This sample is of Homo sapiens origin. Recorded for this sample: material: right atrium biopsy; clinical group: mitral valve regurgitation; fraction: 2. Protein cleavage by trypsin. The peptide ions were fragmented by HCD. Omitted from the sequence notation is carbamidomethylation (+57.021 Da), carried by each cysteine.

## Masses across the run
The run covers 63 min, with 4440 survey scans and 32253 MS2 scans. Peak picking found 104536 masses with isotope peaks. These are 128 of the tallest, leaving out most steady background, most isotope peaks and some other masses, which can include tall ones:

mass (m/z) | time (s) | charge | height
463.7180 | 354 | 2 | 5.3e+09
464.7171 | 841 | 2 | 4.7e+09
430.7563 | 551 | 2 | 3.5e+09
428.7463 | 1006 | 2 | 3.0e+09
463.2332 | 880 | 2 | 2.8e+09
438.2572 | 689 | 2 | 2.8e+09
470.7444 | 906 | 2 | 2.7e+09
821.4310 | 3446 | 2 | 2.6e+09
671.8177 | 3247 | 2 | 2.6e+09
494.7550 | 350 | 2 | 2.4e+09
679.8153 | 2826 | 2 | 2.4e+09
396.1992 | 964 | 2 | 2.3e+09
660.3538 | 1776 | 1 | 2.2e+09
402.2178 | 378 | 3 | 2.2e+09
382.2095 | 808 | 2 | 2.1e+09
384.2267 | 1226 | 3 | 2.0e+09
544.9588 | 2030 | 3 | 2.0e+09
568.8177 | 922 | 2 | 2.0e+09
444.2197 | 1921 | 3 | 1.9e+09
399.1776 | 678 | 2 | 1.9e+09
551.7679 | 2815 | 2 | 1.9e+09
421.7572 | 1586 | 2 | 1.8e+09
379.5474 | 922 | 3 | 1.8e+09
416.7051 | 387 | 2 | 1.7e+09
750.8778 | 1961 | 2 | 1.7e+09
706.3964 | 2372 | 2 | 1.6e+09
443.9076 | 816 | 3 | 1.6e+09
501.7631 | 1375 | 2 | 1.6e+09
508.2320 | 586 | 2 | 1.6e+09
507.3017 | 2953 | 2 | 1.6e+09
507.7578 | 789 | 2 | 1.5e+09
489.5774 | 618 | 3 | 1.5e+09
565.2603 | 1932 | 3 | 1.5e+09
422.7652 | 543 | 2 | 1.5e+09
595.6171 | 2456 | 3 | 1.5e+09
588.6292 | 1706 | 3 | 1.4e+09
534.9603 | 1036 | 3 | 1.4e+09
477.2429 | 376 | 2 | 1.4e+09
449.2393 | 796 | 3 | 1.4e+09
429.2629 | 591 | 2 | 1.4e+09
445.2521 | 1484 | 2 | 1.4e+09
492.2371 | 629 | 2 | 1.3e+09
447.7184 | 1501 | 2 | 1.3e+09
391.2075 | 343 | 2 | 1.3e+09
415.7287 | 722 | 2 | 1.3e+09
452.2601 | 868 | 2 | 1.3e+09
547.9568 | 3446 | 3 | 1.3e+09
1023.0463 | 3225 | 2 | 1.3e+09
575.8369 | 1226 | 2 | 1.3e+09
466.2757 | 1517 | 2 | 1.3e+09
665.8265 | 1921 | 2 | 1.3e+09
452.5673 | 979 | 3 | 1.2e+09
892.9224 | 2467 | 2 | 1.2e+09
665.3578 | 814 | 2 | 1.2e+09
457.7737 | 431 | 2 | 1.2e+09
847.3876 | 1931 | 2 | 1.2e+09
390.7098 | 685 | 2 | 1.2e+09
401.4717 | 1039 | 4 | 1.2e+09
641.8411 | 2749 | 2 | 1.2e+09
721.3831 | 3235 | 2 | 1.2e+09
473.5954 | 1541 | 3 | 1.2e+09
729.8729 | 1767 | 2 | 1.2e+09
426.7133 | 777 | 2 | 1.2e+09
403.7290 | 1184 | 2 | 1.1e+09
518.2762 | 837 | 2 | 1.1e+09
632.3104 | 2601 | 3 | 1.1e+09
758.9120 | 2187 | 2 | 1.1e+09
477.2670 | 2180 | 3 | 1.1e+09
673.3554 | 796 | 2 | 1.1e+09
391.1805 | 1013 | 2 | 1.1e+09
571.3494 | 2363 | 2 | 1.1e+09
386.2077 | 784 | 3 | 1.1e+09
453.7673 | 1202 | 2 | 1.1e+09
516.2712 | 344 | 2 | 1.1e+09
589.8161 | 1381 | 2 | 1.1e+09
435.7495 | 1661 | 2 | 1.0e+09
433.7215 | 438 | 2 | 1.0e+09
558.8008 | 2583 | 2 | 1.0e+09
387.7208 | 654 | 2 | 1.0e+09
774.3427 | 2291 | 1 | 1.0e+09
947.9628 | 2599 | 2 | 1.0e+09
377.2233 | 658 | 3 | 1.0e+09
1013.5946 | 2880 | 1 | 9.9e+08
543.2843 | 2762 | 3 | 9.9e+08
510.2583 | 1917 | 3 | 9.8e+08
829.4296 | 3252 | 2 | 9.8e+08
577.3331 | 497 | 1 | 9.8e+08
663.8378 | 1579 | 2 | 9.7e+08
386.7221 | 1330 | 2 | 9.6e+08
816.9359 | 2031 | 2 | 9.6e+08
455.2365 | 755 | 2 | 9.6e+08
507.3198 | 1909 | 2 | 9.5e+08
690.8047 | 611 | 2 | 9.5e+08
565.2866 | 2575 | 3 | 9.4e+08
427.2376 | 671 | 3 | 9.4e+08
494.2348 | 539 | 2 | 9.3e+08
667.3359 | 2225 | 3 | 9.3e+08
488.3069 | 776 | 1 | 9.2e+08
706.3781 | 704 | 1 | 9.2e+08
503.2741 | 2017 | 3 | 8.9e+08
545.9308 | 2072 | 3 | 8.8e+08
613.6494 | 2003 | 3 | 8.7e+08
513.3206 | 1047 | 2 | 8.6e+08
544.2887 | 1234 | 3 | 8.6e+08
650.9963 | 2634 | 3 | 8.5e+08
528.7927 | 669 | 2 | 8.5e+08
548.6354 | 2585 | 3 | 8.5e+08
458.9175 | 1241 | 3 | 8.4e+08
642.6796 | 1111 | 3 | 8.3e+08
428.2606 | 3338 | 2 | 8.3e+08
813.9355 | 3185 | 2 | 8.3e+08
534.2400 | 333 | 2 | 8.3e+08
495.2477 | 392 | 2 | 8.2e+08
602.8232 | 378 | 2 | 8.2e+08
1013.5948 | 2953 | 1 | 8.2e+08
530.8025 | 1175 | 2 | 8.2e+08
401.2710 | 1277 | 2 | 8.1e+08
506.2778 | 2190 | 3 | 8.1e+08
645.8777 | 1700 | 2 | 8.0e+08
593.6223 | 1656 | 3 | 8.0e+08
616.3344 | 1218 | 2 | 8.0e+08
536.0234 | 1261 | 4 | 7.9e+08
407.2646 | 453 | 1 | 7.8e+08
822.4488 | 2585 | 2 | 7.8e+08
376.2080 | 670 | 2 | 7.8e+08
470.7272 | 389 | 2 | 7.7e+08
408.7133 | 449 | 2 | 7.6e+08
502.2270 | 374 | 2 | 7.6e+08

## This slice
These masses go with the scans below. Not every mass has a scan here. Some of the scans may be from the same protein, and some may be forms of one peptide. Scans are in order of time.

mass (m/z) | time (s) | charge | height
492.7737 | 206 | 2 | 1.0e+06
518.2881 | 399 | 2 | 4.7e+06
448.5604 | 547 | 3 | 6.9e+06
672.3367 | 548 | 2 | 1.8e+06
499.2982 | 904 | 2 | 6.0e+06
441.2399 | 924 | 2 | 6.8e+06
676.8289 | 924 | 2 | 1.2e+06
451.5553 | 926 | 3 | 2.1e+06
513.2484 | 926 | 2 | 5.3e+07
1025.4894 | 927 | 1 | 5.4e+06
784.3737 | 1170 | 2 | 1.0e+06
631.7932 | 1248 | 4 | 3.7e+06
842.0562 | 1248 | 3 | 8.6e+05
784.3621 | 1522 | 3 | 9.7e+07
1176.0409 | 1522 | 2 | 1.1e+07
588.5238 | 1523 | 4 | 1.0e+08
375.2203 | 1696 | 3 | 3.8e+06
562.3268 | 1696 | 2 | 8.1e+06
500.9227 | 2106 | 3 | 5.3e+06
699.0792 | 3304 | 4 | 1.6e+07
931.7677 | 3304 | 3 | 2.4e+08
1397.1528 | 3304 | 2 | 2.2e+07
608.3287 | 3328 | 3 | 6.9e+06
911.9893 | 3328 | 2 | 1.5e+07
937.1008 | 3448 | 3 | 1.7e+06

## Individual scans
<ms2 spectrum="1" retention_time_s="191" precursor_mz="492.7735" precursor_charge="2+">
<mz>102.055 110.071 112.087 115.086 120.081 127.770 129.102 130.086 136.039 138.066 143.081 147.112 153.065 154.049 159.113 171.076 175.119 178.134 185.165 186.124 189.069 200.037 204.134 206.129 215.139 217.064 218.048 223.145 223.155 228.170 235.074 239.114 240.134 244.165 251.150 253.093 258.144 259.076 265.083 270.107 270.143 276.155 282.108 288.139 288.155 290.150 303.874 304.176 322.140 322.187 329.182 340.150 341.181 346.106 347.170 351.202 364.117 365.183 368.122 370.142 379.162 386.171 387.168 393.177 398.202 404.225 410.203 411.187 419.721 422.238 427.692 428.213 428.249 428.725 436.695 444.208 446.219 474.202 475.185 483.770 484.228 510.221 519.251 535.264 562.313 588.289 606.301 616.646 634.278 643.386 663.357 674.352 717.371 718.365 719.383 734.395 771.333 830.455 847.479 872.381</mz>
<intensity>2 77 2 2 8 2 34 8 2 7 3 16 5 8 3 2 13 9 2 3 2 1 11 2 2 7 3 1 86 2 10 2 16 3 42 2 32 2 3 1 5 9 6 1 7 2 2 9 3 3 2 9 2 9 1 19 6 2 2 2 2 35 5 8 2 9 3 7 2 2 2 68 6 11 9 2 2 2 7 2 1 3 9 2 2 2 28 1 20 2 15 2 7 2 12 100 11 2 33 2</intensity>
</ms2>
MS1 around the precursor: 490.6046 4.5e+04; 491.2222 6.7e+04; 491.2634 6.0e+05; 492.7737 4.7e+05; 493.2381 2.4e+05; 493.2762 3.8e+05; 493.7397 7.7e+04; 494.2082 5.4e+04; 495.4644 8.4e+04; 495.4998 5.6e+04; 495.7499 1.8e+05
Rank 1: HIATVCRK (probable)
Source protein: EGF domain-specific O-linked N-acetylglucosamine transferase (EOGT, Q5NDL2)
Identified fragments: 110.07: H immonium | 112.09: R-NH3 immonium | 129.10: y1-H2O | 130.09: y1-NH3 | 147.11: y1 | 223.16: a2 | 251.15: b2 | 304.18: b3-H2O | 322.19: b3 | 419.72: b7++ | 446.22: y3-NH3 | 483.77: parent-H2O++ | 562.31: y4 | 663.36: y5 | 717.37: y6-NH3 | 734.40: y6 | 830.46: y7-NH3 | 847.48: y7
Probable second peptide in the scan: LTHDDTGAR (2+, m/z 493.24): 175.12: y1 | 215.14: b2 | 404.23: y4 | 519.25: y5 | 634.28: y6 | 771.33: y7 | 872.38: y8

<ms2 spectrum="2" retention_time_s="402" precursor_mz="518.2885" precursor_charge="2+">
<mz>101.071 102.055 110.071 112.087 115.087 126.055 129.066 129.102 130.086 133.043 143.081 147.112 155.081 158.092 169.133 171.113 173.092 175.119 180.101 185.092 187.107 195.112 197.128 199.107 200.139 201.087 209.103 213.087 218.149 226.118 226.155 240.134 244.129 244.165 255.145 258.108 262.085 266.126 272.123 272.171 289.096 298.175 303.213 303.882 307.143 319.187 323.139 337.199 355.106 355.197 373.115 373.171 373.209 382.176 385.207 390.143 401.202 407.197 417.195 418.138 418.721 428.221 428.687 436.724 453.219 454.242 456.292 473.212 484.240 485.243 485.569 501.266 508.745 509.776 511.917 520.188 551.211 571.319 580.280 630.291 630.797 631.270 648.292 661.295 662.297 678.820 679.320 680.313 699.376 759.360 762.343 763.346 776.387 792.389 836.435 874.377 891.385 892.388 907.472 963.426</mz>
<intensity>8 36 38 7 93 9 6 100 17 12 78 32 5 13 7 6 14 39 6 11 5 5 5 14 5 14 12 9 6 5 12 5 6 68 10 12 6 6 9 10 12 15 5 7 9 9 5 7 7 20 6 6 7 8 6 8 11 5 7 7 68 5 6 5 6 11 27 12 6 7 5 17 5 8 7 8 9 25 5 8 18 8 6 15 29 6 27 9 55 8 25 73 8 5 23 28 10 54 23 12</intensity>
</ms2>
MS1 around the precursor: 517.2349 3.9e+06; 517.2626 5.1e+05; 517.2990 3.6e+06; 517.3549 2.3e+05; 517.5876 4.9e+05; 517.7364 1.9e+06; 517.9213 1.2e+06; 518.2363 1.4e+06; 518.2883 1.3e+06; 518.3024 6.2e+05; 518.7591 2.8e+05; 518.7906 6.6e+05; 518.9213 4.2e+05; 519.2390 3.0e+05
Rank 1: KAHQDALPR (confident)
Source protein: Carnitine O-acetyltransferase (CRAT, P43155)
Identified fragments: 101.07: Q immonium | 110.07: H immonium | 112.09: R-NH3 immonium | 158.09: y1-NH3 | 175.12: y1 | 200.14: b2 | 255.15: y2-NH3 | 272.17: y2 | 319.19: b3-H2O | 337.20: b3 | 418.72: y7++ | 454.24: y8++ | 456.29: y4 | 509.78: parent-NH3++ | 571.32: y5 | 580.28: b5 | 699.38: y6 | 836.44: y7 | 907.47: y8

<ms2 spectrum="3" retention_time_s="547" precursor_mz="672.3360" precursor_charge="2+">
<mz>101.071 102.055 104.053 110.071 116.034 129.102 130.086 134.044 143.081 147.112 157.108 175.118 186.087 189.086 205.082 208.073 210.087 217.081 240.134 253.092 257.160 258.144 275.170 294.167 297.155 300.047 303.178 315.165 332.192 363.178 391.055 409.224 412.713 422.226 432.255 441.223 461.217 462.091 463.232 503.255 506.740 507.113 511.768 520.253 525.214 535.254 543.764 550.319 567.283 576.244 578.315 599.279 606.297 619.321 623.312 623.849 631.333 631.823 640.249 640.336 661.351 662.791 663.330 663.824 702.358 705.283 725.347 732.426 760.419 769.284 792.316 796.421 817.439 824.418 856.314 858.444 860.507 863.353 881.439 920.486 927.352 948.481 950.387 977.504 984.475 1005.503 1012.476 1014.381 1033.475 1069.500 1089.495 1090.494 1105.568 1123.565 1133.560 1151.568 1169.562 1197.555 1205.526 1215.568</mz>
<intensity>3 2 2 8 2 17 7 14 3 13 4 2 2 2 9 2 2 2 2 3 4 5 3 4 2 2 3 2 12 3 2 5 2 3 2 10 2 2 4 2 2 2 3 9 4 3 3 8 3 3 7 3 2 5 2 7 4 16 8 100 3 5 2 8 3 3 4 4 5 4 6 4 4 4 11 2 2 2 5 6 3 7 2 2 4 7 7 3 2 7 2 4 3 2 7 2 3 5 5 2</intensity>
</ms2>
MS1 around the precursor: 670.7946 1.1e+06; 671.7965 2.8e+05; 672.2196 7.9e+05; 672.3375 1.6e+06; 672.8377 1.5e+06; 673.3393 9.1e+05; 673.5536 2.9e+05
Rank 1: RHQGVM[Oxidation]VGMGQK (confident)
Source protein: Actin, aortic smooth muscle (ACTA2, P62736) (or a close relative)
Identified fragments: 101.07: Q immonium | 104.05: M immonium | 110.07: H immonium | 129.10: y1-H2O | 130.09: y1-NH3 | 147.11: y1 | 257.16: y2-H2O | 258.14: y2-NH3 | 275.17: y2 | 294.17: b2 | 315.17: y3-NH3 | 332.19: y3 | 363.18: b6++ | 412.71: b7++ | 422.23: b3 | 441.22: b8++ | 463.23: y4 | 506.74: b9++ | 520.25: y5 | 535.25: b10++ | 550.32: a5 | 578.32: b5 | 599.28: b11++ | 619.32: y6 | 640.34: parent-CH4SO++ | 661.35: b6-CH4SO | 663.33: parent-H2O++ | 663.82: parent-NH3++ | 702.36: y7-CH4SO | 725.35: b6 | 760.42: b7-CH4SO | 796.42: a7 | 817.44: b8-CH4SO | 824.42: b7 | 858.44: y9-CH4SO | 881.44: b8 | 948.48: b9-CH4SO | 1005.50: b10-CH4SO | 1012.48: b9 | 1033.48: y10-NH3 | 1069.50: b10 | 1123.57: y11-CH4SO | 1133.56: b11-CH4SO | 1169.56: a11 | 1197.56: b11

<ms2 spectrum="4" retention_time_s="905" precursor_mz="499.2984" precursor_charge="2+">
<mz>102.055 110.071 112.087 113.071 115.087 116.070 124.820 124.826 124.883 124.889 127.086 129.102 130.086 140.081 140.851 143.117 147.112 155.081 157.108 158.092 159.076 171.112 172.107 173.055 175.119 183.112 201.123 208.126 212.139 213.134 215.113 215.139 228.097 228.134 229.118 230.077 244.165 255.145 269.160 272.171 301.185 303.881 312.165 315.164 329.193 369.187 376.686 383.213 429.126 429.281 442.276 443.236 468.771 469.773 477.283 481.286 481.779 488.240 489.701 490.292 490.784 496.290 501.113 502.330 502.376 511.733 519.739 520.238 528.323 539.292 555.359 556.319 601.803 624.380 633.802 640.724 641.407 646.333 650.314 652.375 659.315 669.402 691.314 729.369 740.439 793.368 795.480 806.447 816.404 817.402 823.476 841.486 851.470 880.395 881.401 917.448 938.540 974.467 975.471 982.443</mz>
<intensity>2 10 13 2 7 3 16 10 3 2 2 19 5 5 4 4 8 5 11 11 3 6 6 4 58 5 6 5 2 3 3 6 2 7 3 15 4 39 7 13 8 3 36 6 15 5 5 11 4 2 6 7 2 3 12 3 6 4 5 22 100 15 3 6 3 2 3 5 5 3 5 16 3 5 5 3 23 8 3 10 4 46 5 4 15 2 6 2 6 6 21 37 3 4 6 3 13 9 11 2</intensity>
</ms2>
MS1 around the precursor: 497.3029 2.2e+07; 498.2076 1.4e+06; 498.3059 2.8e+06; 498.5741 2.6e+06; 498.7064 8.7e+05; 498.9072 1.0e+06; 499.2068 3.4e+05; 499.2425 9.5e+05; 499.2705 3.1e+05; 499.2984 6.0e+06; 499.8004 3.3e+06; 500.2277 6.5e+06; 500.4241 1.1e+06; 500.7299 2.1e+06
Rank 1: RTGQLLPGR (confident)
Source protein: Carotenoid-cleaving dioxygenase, mitochondrial (BCO2, Q9BYV7)
Identified fragments: 112.09: R-NH3 immonium | 127.09: PG-CO internal | 155.08: PG internal | 157.11: y1-H2O | 158.09: y1-NH3 | 159.08: TG internal | 175.12: y1 | 215.11: y2-NH3 | 312.17: y3-NH3 | 329.19: y3 | 442.28: y4 | 443.24: b4 | 490.29: parent-H2O++ | 490.78: parent-NH3++ | 528.32: a5 | 539.29: b5-NH3 | 555.36: y5 | 556.32: b5 | 641.41: a6 | 652.38: b6-NH3 | 669.40: b6 | 740.44: y7 | 795.48: a8 | 806.45: b8-NH3 | 823.48: b8 | 841.49: y8

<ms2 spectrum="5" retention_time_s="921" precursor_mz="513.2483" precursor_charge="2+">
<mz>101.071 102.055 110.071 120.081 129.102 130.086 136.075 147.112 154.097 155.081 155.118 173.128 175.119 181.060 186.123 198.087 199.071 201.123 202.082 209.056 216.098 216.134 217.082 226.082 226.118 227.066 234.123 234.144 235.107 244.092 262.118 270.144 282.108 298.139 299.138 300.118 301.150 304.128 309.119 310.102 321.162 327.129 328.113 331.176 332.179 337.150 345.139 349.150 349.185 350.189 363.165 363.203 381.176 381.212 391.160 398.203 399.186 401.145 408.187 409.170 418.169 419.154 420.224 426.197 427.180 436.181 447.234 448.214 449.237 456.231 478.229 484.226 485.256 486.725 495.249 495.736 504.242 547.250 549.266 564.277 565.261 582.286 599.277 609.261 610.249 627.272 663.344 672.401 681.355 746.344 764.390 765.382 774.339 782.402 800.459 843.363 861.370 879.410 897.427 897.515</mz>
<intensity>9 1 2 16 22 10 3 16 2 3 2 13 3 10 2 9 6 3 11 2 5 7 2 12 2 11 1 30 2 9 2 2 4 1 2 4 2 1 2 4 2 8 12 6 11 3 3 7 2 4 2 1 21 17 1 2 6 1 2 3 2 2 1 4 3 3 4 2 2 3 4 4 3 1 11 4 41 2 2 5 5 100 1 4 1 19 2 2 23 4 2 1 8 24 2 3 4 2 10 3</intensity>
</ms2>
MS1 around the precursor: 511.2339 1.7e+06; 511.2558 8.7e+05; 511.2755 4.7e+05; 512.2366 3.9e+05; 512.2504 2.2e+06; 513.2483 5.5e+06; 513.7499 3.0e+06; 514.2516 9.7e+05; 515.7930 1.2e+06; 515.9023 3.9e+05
Rank 1: QDTVSNFSK (confident)
Source protein: Carnitine O-acetyltransferase (CRAT, P43155)
Identified fragments: 101.07: a1 | 120.08: F immonium | 129.10: y1-H2O | 130.09: y1-NH3 | 147.11: y1 | 173.13: TV-CO internal | 199.07: DT-H2O internal | 201.12: TV internal | 202.08: SN internal | 216.10: a2 | 216.13: y2-H2O | 217.08: DT internal | 226.08: b2-H2O | 227.07: b2-NH3 | 234.12: NF-CO internal | 234.14: y2 | 235.11: FS internal | 244.09: b2 | 262.12: NF internal | 301.15: VSN internal | 327.13: b3-H2O | 328.11: b3-NH3 | 332.18: y6-H2O++ | 345.14: b3 | 349.15: SNF internal | 363.20: y3-H2O | 381.21: y3 | 426.20: b4-H2O | 427.18: b4-NH3 | 436.18: SNFS internal | 478.23: y4-NH3 | 495.25: y4 | 504.24: parent-H2O++ | 564.28: y5-H2O | 565.26: y5-NH3 | 582.29: y5 | 627.27: b6-H2O | 663.34: y6-H2O | 681.36: y6 | 764.39: y7-H2O | 765.38: y7-NH3 | 774.34: b7-H2O | 782.40: y7 | 861.37: b8-H2O | 879.41: y8-H2O | 897.43: y8

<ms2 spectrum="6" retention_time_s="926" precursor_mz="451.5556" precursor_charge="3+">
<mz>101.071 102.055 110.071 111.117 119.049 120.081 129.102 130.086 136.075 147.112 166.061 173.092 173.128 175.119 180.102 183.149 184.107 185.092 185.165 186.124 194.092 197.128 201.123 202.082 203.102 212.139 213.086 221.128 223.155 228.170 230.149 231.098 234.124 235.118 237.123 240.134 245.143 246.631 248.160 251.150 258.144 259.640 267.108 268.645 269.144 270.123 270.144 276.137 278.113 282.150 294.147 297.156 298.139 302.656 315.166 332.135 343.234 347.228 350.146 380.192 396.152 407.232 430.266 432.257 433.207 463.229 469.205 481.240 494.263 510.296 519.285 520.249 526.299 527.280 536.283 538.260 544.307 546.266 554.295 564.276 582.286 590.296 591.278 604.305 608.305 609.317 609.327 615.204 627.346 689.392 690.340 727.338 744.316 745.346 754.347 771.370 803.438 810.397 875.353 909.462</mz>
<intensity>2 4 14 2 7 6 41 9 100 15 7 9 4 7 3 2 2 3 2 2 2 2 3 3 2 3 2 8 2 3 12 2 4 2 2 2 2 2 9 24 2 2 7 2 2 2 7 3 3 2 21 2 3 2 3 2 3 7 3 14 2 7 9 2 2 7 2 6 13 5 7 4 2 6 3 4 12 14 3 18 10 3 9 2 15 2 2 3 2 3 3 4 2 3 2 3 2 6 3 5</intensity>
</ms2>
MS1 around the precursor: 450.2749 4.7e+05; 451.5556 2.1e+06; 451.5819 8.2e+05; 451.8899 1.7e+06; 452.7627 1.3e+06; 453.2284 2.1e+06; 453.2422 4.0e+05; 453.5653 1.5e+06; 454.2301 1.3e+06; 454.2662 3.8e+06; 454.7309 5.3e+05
Rank 1: IHETTYNSIM[Oxidation]K (confident)
Source protein: Actin, aortic smooth muscle (ACTA2, P62736) (or a close relative)
Identified fragments: 102.06: E immonium | 110.07: H immonium | 129.10: y1-H2O | 130.09: y1-NH3 | 136.08: Y immonium | 147.11: y1 | 173.13: SI-CO internal | 185.09: TT-H2O internal | 201.12: SI internal | 202.08: NS internal | 203.10: TT internal | 213.09: ET-H2O internal | 223.16: a2 | 230.15: y2-CH4SO | 231.10: ET internal | 251.15: b2 | 267.11: HE internal | 276.14: y2-H2O | 278.11: YN internal | 294.15: y2 | 297.16: NSI-H2O internal | 315.17: NSI internal | 343.23: y3-CH4SO | 380.19: b3 | 407.23: y3 | 430.27: y4-CH4SO | 463.23: b4-H2O | 469.21: HETT internal | 481.24: b4 | 494.26: y4 | 544.31: y5-CH4SO | 554.30: a5 | 564.28: b5-H2O | 582.29: b5 | 590.30: y5-H2O | 591.28: y5-NH3 | 608.31: y5 | 727.34: b6-H2O | 745.35: b6 | 754.35: y6-NH3 | 771.37: y6 | 909.46: y8-CH4SO

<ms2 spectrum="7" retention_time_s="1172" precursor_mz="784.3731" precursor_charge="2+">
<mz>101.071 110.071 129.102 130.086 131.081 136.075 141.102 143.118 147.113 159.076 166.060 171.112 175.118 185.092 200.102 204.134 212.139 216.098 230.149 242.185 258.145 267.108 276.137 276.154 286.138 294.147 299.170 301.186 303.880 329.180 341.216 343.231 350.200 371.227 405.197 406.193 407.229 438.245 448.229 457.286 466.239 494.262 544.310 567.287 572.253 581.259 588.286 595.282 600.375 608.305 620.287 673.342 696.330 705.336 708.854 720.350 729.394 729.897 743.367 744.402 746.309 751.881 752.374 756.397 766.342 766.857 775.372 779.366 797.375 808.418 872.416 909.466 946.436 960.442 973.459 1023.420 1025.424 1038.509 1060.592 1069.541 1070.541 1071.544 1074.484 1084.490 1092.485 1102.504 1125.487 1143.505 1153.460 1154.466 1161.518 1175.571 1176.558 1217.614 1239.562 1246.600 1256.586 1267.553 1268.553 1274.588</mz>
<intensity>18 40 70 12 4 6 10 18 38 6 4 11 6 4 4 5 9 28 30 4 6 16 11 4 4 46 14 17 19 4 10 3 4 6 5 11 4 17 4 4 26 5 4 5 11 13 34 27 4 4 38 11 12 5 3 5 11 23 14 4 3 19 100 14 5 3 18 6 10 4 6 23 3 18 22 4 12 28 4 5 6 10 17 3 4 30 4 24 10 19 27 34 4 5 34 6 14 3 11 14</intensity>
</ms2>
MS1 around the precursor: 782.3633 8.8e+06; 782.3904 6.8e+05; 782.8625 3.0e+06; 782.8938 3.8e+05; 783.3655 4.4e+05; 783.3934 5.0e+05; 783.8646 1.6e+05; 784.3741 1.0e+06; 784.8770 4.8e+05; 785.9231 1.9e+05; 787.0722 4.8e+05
Against scan 6, this peptide measures about 215.09 Da heavier. Recurring here: that scan's y1, y2, y3, y4 and y5. Moved by the same mass: scan 6's b2 to 466.24 (b5 here), b3 to 595.28 (b6 here), b4 to 696.33 (b7 here), b5 to 797.38 (b8 here), b6 to 960.44 (b9 here).
Rank 1: SAGIHETTYNSIM[Oxidation]K (confident)
Source protein: Actin, aortic smooth muscle (ACTA2, P62736) (or a close relative)
Identified fragments: 110.07: H immonium | 129.10: y1-H2O | 130.09: y1-NH3 | 131.08: a2 | 136.08: Y immonium | 143.12: GI-CO internal | 147.11: y1 | 159.08: b2 | 171.11: GI internal | 216.10: b3 | 230.15: y2-CH4SO | 267.11: HE internal | 276.14: y2-H2O | 294.15: y2 | 301.19: a4 | 329.18: b4 | 343.23: y3-CH4SO | 407.23: y3 | 438.25: a5 | 448.23: b5-H2O | 466.24: b5 | 494.26: y4 | 544.31: y5-CH4SO | 567.29: a6 | 572.25: b11-H2O++ | 581.26: b11++ | 588.29: y10-CH4SO++ | 595.28: b6 | 608.31: y5 | 620.29: y10++ | 673.34: y12-CH4SO++ | 696.33: b7 | 705.34: y12++ | 752.37: parent-CH4SO++ | 775.37: parent-H2O++ | 779.37: b8-H2O | 797.38: b8 | 808.42: y7-CH4SO | 872.42: y7 | 909.47: y8-CH4SO | 960.44: b9 | 973.46: y8 | 1038.51: y9-CH4SO | 1074.48: b10 | 1084.49: y9-H2O | 1102.50: y9 | 1143.51: b11-H2O | 1161.52: b11 | 1175.57: y10-CH4SO | 1239.56: y10 | 1246.60: a12 | 1256.59: b12-H2O | 1274.59: b12

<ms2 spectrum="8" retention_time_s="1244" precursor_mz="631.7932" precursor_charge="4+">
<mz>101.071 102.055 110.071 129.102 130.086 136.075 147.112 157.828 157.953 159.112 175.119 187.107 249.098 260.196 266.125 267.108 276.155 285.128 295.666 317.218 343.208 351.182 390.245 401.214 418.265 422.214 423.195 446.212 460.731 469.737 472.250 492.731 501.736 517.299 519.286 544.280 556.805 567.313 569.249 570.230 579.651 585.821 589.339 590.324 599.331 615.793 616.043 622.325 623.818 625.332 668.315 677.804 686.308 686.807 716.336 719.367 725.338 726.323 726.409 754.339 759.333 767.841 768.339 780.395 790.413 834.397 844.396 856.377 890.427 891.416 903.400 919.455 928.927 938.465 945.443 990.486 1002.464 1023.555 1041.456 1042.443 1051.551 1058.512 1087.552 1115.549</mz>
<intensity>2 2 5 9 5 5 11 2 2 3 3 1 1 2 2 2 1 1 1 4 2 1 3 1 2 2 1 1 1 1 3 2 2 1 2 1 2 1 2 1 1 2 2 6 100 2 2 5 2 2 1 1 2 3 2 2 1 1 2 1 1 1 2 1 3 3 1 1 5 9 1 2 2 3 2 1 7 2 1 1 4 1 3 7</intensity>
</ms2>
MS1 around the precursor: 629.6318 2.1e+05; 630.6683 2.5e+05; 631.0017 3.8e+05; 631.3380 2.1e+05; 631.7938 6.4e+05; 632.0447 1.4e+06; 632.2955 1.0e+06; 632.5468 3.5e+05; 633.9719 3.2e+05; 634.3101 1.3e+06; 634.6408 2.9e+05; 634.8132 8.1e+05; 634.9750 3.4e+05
Rank 1: HQGVM[Oxidation]VGMGQKDSYVGDEAQ[Deamidated]SKR (confident)
Source protein: Actin, aortic smooth muscle (ACTA2, P62736) (or a close relative)
Identified fragments: 101.07: Q immonium | 102.06: E immonium | 110.07: H immonium | 136.08: Y immonium | 175.12: y1 | 249.10: b2-NH3 | 266.13: b2 | 285.13: b5++ | 295.67: y5++ | 351.18: y6-H2O++ | 390.25: y3 | 422.21: b4 | 446.21: y8++ | 519.29: y4 | 569.25: b5 | 590.32: y5 | 615.79: parent-CH4SO++++ | 616.04: parent-CH4SO++++ isotope | 668.32: b6 | 686.31: b13++ | 686.81: b13++ isotope | 719.37: y6 | 725.34: b7 | 759.33: b14-NH3++ | 767.84: b14++ | 768.34: b14++ isotope | 834.40: y7 | 856.38: b8 | 891.42: y8 | 903.40: b17++ | 928.93: y17++ | 990.49: y9 | 1041.46: b10

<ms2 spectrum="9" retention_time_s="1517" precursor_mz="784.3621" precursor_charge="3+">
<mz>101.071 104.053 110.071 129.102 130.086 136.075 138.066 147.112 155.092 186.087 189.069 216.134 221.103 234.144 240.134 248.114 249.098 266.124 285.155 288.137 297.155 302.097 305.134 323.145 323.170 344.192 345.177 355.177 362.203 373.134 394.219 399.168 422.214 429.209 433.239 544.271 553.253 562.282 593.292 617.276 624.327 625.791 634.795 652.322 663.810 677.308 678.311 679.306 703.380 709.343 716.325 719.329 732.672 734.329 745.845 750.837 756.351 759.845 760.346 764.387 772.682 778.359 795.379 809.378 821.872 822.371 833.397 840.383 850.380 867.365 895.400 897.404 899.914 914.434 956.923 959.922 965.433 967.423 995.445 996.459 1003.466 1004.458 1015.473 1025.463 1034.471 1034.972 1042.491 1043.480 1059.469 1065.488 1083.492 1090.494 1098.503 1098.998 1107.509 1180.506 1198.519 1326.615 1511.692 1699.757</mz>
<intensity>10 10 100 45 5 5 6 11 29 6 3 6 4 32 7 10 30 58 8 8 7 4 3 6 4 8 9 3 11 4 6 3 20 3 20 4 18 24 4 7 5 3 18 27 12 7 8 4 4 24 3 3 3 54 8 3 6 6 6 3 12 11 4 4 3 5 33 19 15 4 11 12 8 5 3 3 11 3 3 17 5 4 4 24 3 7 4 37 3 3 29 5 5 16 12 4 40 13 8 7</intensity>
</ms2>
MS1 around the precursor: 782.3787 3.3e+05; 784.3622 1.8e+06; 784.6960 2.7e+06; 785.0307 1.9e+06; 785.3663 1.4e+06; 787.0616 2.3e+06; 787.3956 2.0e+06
Rank 1: HQGVMVGMGQKDSYVGDEAQSK (confident)
Source protein: Actin, aortic smooth muscle (ACTA2, P62736) (or a close relative)
Identified fragments: 101.07: Q immonium | 104.05: M immonium | 110.07: H immonium | 129.10: y1-H2O | 130.09: y1-NH3 | 136.08: Y immonium | 147.11: y1 | 186.09: QG internal | 189.07: GM internal | 216.13: y2-H2O | 234.14: y2 | 248.11: b2-H2O | 249.10: b2-NH3 | 266.12: b2 | 285.16: QGV internal | 288.14: GVM internal | 302.10: GDE internal | 305.13: b3-H2O | 323.15: b3 | 344.19: y3-H2O | 345.18: y3-NH3 | 355.18: b7++ | 362.20: y3 | 373.13: GDEA internal | 394.22: a4 | 422.21: b4 | 429.21: GQKD internal | 433.24: y4 | 544.27: y5-H2O | 553.25: b5 | 562.28: y5 | 624.33: a6 | 625.79: b12-H2O++ | 634.80: b12++ | 652.32: b6 | 663.81: y12++ | 677.31: y6 | 678.31: b13++ | 709.34: b7 | 716.33: y7-H2O | 719.33: y13-NH3++ | 734.33: y7 | 750.84: b14-H2O++ | 756.35: y14++ | 759.85: b14++ | 760.35: b14++ isotope | 778.36: parent-H2O+++ | 809.38: b15++ | 821.87: y15++ | 822.37: b8-H2O | 833.40: y8 | 840.38: b8 | 850.38: y16++ | 895.40: b17++ | 897.40: b9 | 899.91: y17++ | 956.92: y18-NH3++ | 959.92: b18++ | 965.43: y18++ | 995.45: b19++ | 996.46: y9 | 1025.46: b10 | 1034.47: y20-H2O++ | 1034.97: y20-NH3++ | 1043.48: y20++ | 1059.47: b20++ | 1065.49: y10-H2O | 1083.49: y10 | 1098.50: y21-H2O++ | 1099.00: y21-NH3++ | 1107.51: y21++ | 1180.51: y11-H2O | 1198.52: y11 | 1326.62: y12 | 1511.69: y14 | 1699.76: y16

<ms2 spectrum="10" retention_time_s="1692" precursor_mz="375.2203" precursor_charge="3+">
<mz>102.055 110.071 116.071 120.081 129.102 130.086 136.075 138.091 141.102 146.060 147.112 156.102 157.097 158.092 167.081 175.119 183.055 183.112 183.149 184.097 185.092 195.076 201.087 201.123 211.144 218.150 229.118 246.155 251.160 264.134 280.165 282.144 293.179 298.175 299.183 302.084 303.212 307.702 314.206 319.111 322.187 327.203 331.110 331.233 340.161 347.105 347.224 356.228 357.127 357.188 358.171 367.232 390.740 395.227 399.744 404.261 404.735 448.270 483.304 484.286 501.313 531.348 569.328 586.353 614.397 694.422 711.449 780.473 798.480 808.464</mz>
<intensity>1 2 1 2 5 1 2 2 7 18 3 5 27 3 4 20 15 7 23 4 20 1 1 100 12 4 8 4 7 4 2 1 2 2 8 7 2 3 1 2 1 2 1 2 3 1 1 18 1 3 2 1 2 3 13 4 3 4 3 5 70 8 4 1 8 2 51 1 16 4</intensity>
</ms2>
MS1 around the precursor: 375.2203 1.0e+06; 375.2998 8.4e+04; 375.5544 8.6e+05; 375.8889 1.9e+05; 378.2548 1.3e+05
Rank 1: DLPSPLPTKR (confident)
Source protein: Cold shock domain-containing protein C2 (CSDC2, Q9Y534)
Identified fragments: 157.10: PS-CO internal | 158.09: y1-NH3 | 167.08: PS-H2O internal | 175.12: y1 | 183.15: LP-CO internal | 185.09: PS internal | 201.12: a2 | 211.14: LP internal | 229.12: b2 | 251.16: y4++ | 264.13: PSP-H2O internal | 282.14: PSP internal | 298.18: a3 | 299.18: y8+++ | 303.21: y2 | 307.70: y5++ | 327.20: PTK internal | 347.22: y6-H2O++ | 356.23: y6++ | 390.74: y7-H2O++ | 395.23: LPSP internal | 399.74: y7++ | 404.26: y3 | 448.27: y8++ | 483.30: y4-H2O | 484.29: y4-NH3 | 501.31: y4 | 614.40: y5 | 694.42: y6-NH3 | 711.45: y6 | 780.47: y7-H2O | 798.48: y7

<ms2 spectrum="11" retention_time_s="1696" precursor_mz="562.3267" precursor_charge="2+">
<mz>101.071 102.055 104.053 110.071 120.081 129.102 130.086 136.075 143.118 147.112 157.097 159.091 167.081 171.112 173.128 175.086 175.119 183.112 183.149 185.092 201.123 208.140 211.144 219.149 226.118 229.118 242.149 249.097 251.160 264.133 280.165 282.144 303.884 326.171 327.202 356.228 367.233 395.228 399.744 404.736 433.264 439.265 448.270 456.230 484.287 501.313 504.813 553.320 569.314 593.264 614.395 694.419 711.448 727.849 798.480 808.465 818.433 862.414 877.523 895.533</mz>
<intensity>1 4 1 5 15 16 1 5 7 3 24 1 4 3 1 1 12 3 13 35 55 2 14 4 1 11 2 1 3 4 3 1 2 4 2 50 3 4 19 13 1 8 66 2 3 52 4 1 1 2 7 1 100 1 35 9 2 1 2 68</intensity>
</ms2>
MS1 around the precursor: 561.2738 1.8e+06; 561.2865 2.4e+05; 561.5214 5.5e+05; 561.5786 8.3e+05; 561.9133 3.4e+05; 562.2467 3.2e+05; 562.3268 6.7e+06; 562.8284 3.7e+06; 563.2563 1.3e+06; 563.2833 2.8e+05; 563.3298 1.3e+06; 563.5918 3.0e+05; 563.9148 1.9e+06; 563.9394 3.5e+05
The same neutral mass as scan 10, at another charge and at about the same time. Recurring here: scan 10's y1, y4, y5, y6, y6++, y7, y7++ and y8++.
Rank 1: DLPSPLPTKR (confident)
Source protein: Cold shock domain-containing protein C2 (CSDC2, Q9Y534)
Identified fragments: 157.10: PS-CO internal | 167.08: PS-H2O internal | 175.12: y1 | 183.15: LP-CO internal | 185.09: PS internal | 201.12: a2 | 211.14: LP internal | 229.12: b2 | 264.13: PSP-H2O internal | 282.14: PSP internal | 326.17: b3 | 327.20: PTK internal | 356.23: y6++ | 395.23: LPSP internal | 399.74: y7++ | 439.27: y8-H2O++ | 448.27: y8++ | 484.29: y4-NH3 | 501.31: y4 | 504.81: y9++ | 553.32: parent-H2O++ | 614.40: y5 | 694.42: y6-NH3 | 711.45: y6 | 798.48: y7 | 877.52: y8-H2O | 895.53: y8

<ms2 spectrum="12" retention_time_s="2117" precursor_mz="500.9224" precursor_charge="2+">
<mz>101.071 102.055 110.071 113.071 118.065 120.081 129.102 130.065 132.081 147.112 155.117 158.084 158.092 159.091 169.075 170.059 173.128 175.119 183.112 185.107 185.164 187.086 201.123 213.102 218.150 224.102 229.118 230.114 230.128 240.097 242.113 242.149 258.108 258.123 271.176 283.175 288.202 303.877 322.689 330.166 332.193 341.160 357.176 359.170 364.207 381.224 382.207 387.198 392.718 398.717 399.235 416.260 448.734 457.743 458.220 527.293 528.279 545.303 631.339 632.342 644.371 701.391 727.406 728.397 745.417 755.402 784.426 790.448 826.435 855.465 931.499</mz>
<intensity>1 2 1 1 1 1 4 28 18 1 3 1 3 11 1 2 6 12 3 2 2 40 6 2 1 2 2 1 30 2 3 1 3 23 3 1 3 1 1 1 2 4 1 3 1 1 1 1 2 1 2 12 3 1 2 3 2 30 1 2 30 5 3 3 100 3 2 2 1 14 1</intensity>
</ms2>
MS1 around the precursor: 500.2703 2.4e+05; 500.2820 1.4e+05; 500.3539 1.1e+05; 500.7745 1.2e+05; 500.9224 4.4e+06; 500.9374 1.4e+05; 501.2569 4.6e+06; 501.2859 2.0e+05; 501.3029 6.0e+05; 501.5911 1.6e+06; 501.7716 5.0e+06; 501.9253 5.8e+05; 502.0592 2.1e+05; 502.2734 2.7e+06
Rank 1: none found
Several fragments fit a peptide of similar m/z: AWTVEQLR (2+, m/z 501.77): 175.12: y1 | 258.12: b2 | 288.20: y2 | 359.17: b3 | 416.26: y3 | 545.30: y4 | 644.37: y5 | 745.42: y6 | 931.50: y7

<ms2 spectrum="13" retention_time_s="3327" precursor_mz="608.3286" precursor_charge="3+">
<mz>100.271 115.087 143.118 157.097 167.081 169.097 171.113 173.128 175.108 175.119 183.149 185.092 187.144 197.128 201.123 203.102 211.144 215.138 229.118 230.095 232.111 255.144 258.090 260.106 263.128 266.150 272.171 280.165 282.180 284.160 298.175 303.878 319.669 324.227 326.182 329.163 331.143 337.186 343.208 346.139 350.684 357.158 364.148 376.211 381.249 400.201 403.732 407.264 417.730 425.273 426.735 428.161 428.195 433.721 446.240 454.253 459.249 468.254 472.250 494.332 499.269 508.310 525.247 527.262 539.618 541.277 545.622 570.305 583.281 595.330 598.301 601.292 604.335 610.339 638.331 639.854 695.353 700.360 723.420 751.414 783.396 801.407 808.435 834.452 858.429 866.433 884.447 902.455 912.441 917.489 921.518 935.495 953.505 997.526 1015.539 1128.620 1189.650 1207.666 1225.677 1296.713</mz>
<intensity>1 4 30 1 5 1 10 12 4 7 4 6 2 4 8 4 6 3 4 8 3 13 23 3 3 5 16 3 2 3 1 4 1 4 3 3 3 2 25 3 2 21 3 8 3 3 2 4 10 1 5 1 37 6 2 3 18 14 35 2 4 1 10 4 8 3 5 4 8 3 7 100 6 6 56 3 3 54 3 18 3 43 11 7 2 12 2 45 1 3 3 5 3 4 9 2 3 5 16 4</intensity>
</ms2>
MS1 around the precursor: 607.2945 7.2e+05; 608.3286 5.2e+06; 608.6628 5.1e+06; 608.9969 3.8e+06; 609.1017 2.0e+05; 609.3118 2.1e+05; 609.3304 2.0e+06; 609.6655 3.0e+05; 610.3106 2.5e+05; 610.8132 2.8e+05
Rank 1: GLPCVAPLLTTVEEAPR (confident)
Source protein: Carotenoid-cleaving dioxygenase, mitochondrial (BCO2, Q9BYV7)
Identified fragments: 143.12: a2 | 169.10: AP internal | 171.11: b2 | 173.13: TV-CO internal | 175.11: TT-CO internal | 175.12: y1 | 183.15: LP-CO internal | 185.09: TT-H2O internal | 187.14: LT-CO internal | 197.13: LT-H2O internal | 201.12: TV internal | 203.10: TT internal | 211.14: LP internal | 215.14: LT internal | 229.12: VE internal | 230.10: PC-CO internal | 232.11: CV-CO internal | 255.14: y2-NH3 | 258.09: PC internal | 260.11: CV internal | 272.17: y2 | 282.18: APL internal | 324.23: PLL internal | 326.18: y3-NH3 | 331.14: CVA internal | 343.21: y3 | 350.68: y6++ | 357.16: PCV internal | 381.25: VAPL internal | 400.20: a4 | 425.27: PLLT internal | 428.20: b4 | 472.25: y4 | 499.27: y9-H2O++ | 525.25: PCVAP internal | 527.26: b5 | 570.31: a6 | 583.28: y5-H2O | 598.30: b6 | 601.29: y5 | 604.34: y11-H2O++ | 638.33: PCVAPL internal | 639.85: y12-H2O++ | 695.35: b7 | 700.36: y6 | 783.40: y7-H2O | 801.41: y7 | 808.44: b8 | 884.45: y8-H2O | 902.46: y8 | 921.52: b9 | 997.53: y9-H2O | 1015.54: y9 | 1128.62: y10 | 1207.67: y11-H2O | 1225.68: y11 | 1296.71: y12

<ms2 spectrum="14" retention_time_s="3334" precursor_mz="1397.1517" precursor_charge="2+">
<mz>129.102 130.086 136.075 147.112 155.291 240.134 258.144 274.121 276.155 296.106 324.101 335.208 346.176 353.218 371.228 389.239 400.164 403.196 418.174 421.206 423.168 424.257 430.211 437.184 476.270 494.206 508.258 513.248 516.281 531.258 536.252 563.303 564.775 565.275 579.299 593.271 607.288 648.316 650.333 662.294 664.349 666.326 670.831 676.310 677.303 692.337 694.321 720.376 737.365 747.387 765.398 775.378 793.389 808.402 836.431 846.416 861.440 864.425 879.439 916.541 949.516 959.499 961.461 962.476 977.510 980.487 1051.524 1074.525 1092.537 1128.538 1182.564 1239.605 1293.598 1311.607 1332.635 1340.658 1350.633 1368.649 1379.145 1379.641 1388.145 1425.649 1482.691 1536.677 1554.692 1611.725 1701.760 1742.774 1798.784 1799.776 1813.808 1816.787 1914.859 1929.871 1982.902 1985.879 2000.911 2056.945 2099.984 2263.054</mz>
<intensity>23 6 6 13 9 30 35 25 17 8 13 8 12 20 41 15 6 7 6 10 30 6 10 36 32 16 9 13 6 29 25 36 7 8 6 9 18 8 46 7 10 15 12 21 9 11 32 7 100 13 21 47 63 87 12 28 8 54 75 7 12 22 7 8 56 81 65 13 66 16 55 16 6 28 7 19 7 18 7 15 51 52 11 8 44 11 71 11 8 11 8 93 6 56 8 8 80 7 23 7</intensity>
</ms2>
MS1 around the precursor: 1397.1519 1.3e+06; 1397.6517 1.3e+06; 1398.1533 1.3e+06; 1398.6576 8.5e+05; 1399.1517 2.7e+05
Rank 1: EKLCYVALDFENEMATAASSSSLEK (confident)
Source protein: Actin, aortic smooth muscle (ACTA2, P62736) (or a close relative)
Identified fragments: 129.10: y1-H2O | 130.09: y1-NH3 | 136.08: Y immonium | 147.11: y1 | 240.13: b2-H2O | 258.14: b2 | 274.12: LC internal | 276.16: y2 | 296.11: CY-CO internal | 324.10: CY internal | 353.22: b3-H2O | 371.23: b3 | 389.24: y3 | 423.17: CYV internal | 437.18: LCY internal | 476.27: y4 | 494.21: CYVA internal | 513.25: b4-H2O | 531.26: b4 | 536.25: LCYV internal | 563.30: y5 | 565.28: KLCY internal | 650.33: y6 | 666.33: a5 | 676.31: b5-H2O | 694.32: b5 | 737.37: y7 | 765.40: a6 | 775.38: b6-H2O | 793.39: b6 | 808.40: y8 | 836.43: a7 | 846.42: b7-H2O | 864.43: b7 | 879.44: y9 | 949.52: a8 | 959.50: b8-H2O | 962.48: y10-H2O | 977.51: b8 | 980.49: y10 | 1051.52: y11 | 1074.53: b9-H2O | 1092.54: b9 | 1182.56: y12 | 1239.61: b10 | 1293.60: y13-H2O | 1311.61: y13 | 1332.64: y24++ | 1340.66: a11 | 1350.63: b11-H2O | 1368.65: b11 | 1388.15: parent-H2O++ | 1425.65: y14 | 1482.69: b12 | 1536.68: y15-H2O | 1554.69: y15 | 1611.73: b13 | 1701.76: y16 | 1742.77: b14 | 1798.78: y17-H2O | 1799.78: y17-H2O isotope | 1813.81: b15 | 1816.79: y17 | 1914.86: b16 | 1929.87: y18 | 1982.90: y19-H2O | 1985.88: b17 | 2000.91: y19 | 2056.95: b18 | 2099.98: y20 | 2263.05: y21

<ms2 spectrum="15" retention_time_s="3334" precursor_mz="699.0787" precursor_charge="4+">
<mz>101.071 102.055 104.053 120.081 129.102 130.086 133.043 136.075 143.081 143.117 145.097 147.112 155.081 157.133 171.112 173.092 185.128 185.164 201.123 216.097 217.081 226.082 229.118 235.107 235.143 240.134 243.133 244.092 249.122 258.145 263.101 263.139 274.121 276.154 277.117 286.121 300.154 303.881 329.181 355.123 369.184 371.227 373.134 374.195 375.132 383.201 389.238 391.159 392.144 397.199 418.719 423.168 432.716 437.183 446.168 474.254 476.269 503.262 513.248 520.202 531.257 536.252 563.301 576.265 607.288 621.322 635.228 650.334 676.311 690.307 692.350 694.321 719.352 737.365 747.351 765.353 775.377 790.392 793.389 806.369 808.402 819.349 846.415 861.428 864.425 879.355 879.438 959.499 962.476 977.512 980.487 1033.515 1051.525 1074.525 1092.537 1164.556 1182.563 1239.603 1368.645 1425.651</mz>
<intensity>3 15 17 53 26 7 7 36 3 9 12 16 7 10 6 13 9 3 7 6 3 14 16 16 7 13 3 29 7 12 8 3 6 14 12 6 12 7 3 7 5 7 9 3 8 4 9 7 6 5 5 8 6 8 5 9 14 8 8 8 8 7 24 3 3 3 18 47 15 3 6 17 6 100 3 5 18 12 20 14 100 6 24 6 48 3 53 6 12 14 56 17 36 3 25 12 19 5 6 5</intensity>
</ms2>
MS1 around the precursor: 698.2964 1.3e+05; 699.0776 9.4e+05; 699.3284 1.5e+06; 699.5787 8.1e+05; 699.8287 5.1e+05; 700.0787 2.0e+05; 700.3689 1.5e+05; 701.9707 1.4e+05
The same neutral mass as scan 14, in a different charge state and at about the same time. Recurring here: that scan's y6, y7, y8, y9, y10, y11, y12 and y14.
Rank 1: EKLCYVALDFENEMATAASSSSLEK (confident)
Source protein: Actin, aortic smooth muscle (ACTA2, P62736) (or a close relative)
Identified fragments: 102.06: a1 | 104.05: M immonium | 120.08: F immonium | 129.10: y1-H2O | 130.09: y1-NH3 | 133.04: C(cam) immonium | 136.08: Y immonium | 143.08: AA internal | 143.12: VA-CO internal | 145.10: AT-CO internal | 147.11: y1 | 155.08: AT-H2O internal | 157.13: AL-CO internal | 171.11: VA internal | 173.09: AT internal | 185.13: AL internal | 201.12: SL internal | 216.10: EN-CO internal | 226.08: EN-H2O internal | 229.12: LD internal | 235.11: DF-CO internal | 235.14: YV-CO internal | 240.13: b2-H2O | 243.13: LE internal | 244.09: EN internal | 249.12: FE-CO internal | 258.15: b2 | 263.10: DF internal | 263.14: YV internal | 274.12: LC internal | 276.15: y2 | 277.12: FE internal | 300.15: ALD internal | 355.12: ENE-H2O internal | 369.18: y7++ | 371.23: b3 | 373.13: ENE internal | 375.13: NEM internal | 389.24: y3 | 391.16: FEN internal | 392.14: DFE internal | 397.20: b6++ | 423.17: CYV internal | 432.72: b7++ | 437.18: LCY internal | 446.17: NEMA internal | 476.27: y4 | 503.26: a4 | 513.25: b4-H2O | 520.20: FENE internal | 531.26: b4 | 536.25: LCYV internal | 563.30: y5 | 650.33: y6 | 676.31: b5-H2O | 694.32: b5 | 719.35: y7-H2O | 737.37: y7 | 775.38: b6-H2O | 790.39: y8-H2O | 793.39: b6 | 806.37: b13++ | 808.40: y8 | 846.42: b7-H2O | 861.43: y9-H2O | 864.43: b7 | 879.44: y9 | 959.50: b8-H2O | 962.48: y10-H2O | 977.51: b8 | 980.49: y10 | 1033.52: y11-H2O | 1051.53: y11 | 1074.53: b9-H2O | 1092.54: b9 | 1164.56: y12-H2O | 1182.56: y12 | 1239.60: b10 | 1368.65: b11 | 1425.65: y14

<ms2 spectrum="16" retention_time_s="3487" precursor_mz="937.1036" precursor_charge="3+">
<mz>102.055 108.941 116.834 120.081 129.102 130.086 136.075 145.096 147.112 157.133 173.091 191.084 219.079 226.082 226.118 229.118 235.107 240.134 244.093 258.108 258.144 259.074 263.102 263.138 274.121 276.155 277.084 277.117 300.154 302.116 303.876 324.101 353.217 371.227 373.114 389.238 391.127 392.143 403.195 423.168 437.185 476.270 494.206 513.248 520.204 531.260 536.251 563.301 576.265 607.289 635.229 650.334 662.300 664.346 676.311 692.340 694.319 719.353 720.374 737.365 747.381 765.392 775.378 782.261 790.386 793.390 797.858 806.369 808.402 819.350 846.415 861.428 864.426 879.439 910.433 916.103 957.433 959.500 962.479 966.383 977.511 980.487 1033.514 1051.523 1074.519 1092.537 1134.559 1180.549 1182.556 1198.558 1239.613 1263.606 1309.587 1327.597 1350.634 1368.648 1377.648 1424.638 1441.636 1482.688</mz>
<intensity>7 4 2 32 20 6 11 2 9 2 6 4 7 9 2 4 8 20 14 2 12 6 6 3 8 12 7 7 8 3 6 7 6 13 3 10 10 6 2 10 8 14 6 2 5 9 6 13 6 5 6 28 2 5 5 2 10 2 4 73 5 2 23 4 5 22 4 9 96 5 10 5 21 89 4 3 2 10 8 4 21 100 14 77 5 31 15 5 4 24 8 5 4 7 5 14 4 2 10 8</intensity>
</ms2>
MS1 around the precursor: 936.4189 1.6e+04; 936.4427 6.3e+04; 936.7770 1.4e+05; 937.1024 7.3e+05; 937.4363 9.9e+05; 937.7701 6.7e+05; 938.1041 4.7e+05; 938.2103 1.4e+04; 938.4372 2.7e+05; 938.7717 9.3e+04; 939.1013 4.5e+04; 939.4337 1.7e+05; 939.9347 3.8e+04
Relative to scan 14, this peptide measures about 16.00 Da heavier. The peaks in common include scan 14's y4, y5, y6, y7, y8, y9, y10 and y11. Shifted by that mass: scan 14's y12 to 1198.56, y13 to 1327.60, y14 to 1441.64.
Rank 1: EKLCYVALDFENEM[Oxidation]ATAASSSSLEK (confident)
Source protein: Actin, aortic smooth muscle (ACTA2, P62736) (or a close relative)
Identified fragments: 102.06: a1 | 120.08: F immonium | 129.10: y1-H2O | 130.09: y1-NH3 | 136.08: Y immonium | 145.10: AT-CO internal | 147.11: y1 | 173.09: AT internal | 191.08: M[Oxidation]A-CO internal | 219.08: M[Oxidation]A internal | 226.08: EN-H2O internal | 229.12: LD internal | 235.11: DF-CO internal | 240.13: b2-H2O | 244.09: EN internal | 258.14: b2 | 259.07: EM[Oxidation]-H2O internal | 263.10: DF internal | 263.14: YV internal | 274.12: LC internal | 276.16: y2 | 277.08: EM[Oxidation] internal | 277.12: FE internal | 300.15: ALD internal | 324.10: CY internal | 353.22: b3-H2O | 371.23: b3 | 373.11: NEM[Oxidation]-H2O internal | 389.24: y3 | 391.13: NEM[Oxidation] internal | 392.14: DFE internal | 423.17: CYV internal | 437.19: LCY internal | 476.27: y4 | 494.21: CYVA internal | 513.25: b4-H2O | 520.20: FENE internal | 531.26: b4 | 536.25: LCYV internal | 563.30: y5 | 650.33: y6 | 676.31: b5-H2O | 694.32: b5 | 719.35: y7-H2O | 737.37: y7 | 765.39: a6 | 775.38: b6-H2O | 790.39: y8-H2O | 793.39: b6 | 797.86: b13-NH3++ | 806.37: b13++ | 808.40: y8 | 846.42: b7-H2O | 861.43: y9-H2O | 864.43: b7 | 879.44: y9 | 959.50: b8-H2O | 962.48: y10-H2O | 977.51: b8 | 980.49: y10 | 1033.51: y11-H2O | 1051.52: y11 | 1074.52: b9-H2O | 1092.54: b9 | 1134.56: y12-CH4SO | 1180.55: y12-H2O | 1198.56: y12 | 1239.61: b10 | 1263.61: y13-CH4SO | 1309.59: y13-H2O | 1327.60: y13 | 1350.63: b11-H2O | 1368.65: b11 | 1377.65: y14-CH4SO | 1441.64: y14 | 1482.69: b12

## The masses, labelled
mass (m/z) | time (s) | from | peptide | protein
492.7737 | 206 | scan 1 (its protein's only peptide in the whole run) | HIATVCRK | EOGT (rests on one peptide)
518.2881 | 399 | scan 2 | KAHQDALPR | CRAT
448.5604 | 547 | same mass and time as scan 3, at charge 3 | RHQGVM[Oxidation]VGMGQK | ACTA2 (or a close relative)
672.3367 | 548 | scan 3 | RHQGVM[Oxidation]VGMGQK | ACTA2 (or a close relative)
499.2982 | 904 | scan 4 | RTGQLLPGR | BCO2
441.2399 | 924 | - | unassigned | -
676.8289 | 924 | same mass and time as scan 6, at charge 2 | IHETTYNSIM[Oxidation]K | ACTA2 (or a close relative)
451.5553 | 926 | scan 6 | IHETTYNSIM[Oxidation]K | ACTA2 (or a close relative)
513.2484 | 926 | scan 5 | QDTVSNFSK | CRAT
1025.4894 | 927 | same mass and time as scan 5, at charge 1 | QDTVSNFSK | CRAT
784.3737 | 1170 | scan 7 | SAGIHETTYNSIM[Oxidation]K | ACTA2 (or a close relative)
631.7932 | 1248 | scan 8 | HQGVM[Oxidation]VGMGQKDSYVGDEAQ[Deamidated]SKR | ACTA2 (or a close relative)
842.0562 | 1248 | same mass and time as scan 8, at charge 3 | HQGVM[Oxidation]VGMGQKDSYVGDEAQ[Deamidated]SKR | ACTA2 (or a close relative)
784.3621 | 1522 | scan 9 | HQGVMVGMGQKDSYVGDEAQSK | ACTA2 (or a close relative)
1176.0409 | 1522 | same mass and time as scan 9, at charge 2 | HQGVMVGMGQKDSYVGDEAQSK | ACTA2 (or a close relative)
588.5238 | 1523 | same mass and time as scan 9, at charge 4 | HQGVMVGMGQKDSYVGDEAQSK | ACTA2 (or a close relative)
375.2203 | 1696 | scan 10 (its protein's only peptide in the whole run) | DLPSPLPTKR | CSDC2 (rests on one peptide)
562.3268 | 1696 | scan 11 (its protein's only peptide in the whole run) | DLPSPLPTKR | CSDC2 (rests on one peptide)
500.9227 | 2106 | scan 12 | unassigned | -
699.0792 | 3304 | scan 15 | EKLCYVALDFENEMATAASSSSLEK | ACTA2 (or a close relative)
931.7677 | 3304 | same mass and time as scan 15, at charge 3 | EKLCYVALDFENEMATAASSSSLEK | ACTA2 (or a close relative)
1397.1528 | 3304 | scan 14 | EKLCYVALDFENEMATAASSSSLEK | ACTA2 (or a close relative)
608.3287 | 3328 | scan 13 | GLPCVAPLLTTVEEAPR | BCO2
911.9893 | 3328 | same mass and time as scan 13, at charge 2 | GLPCVAPLLTTVEEAPR | BCO2
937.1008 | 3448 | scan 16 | EKLCYVALDFENEM[Oxidation]ATAASSSSLEK | ACTA2 (or a close relative)

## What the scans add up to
- Scans 2 and 5: 2 peptides of Carnitine O-acetyltransferase (CRAT, P43155). These scans cover residues 29-37 and 187-195 of its 626 residues.
- Scans 3, 6, 7, 8, 9, 14, 15 and 16: 6 peptides of Actin, aortic smooth muscle (ACTA2, P62736). These scans cover residues 41-64, 216-240 and 273-286 of its 377 residues. Each could also come from a close relative.
- Scans 4 and 13: 2 peptides of Carotenoid-cleaving dioxygenase, mitochondrial (BCO2, Q9BYV7). These scans cover residues 50-66 and 339-347 of its 579 residues.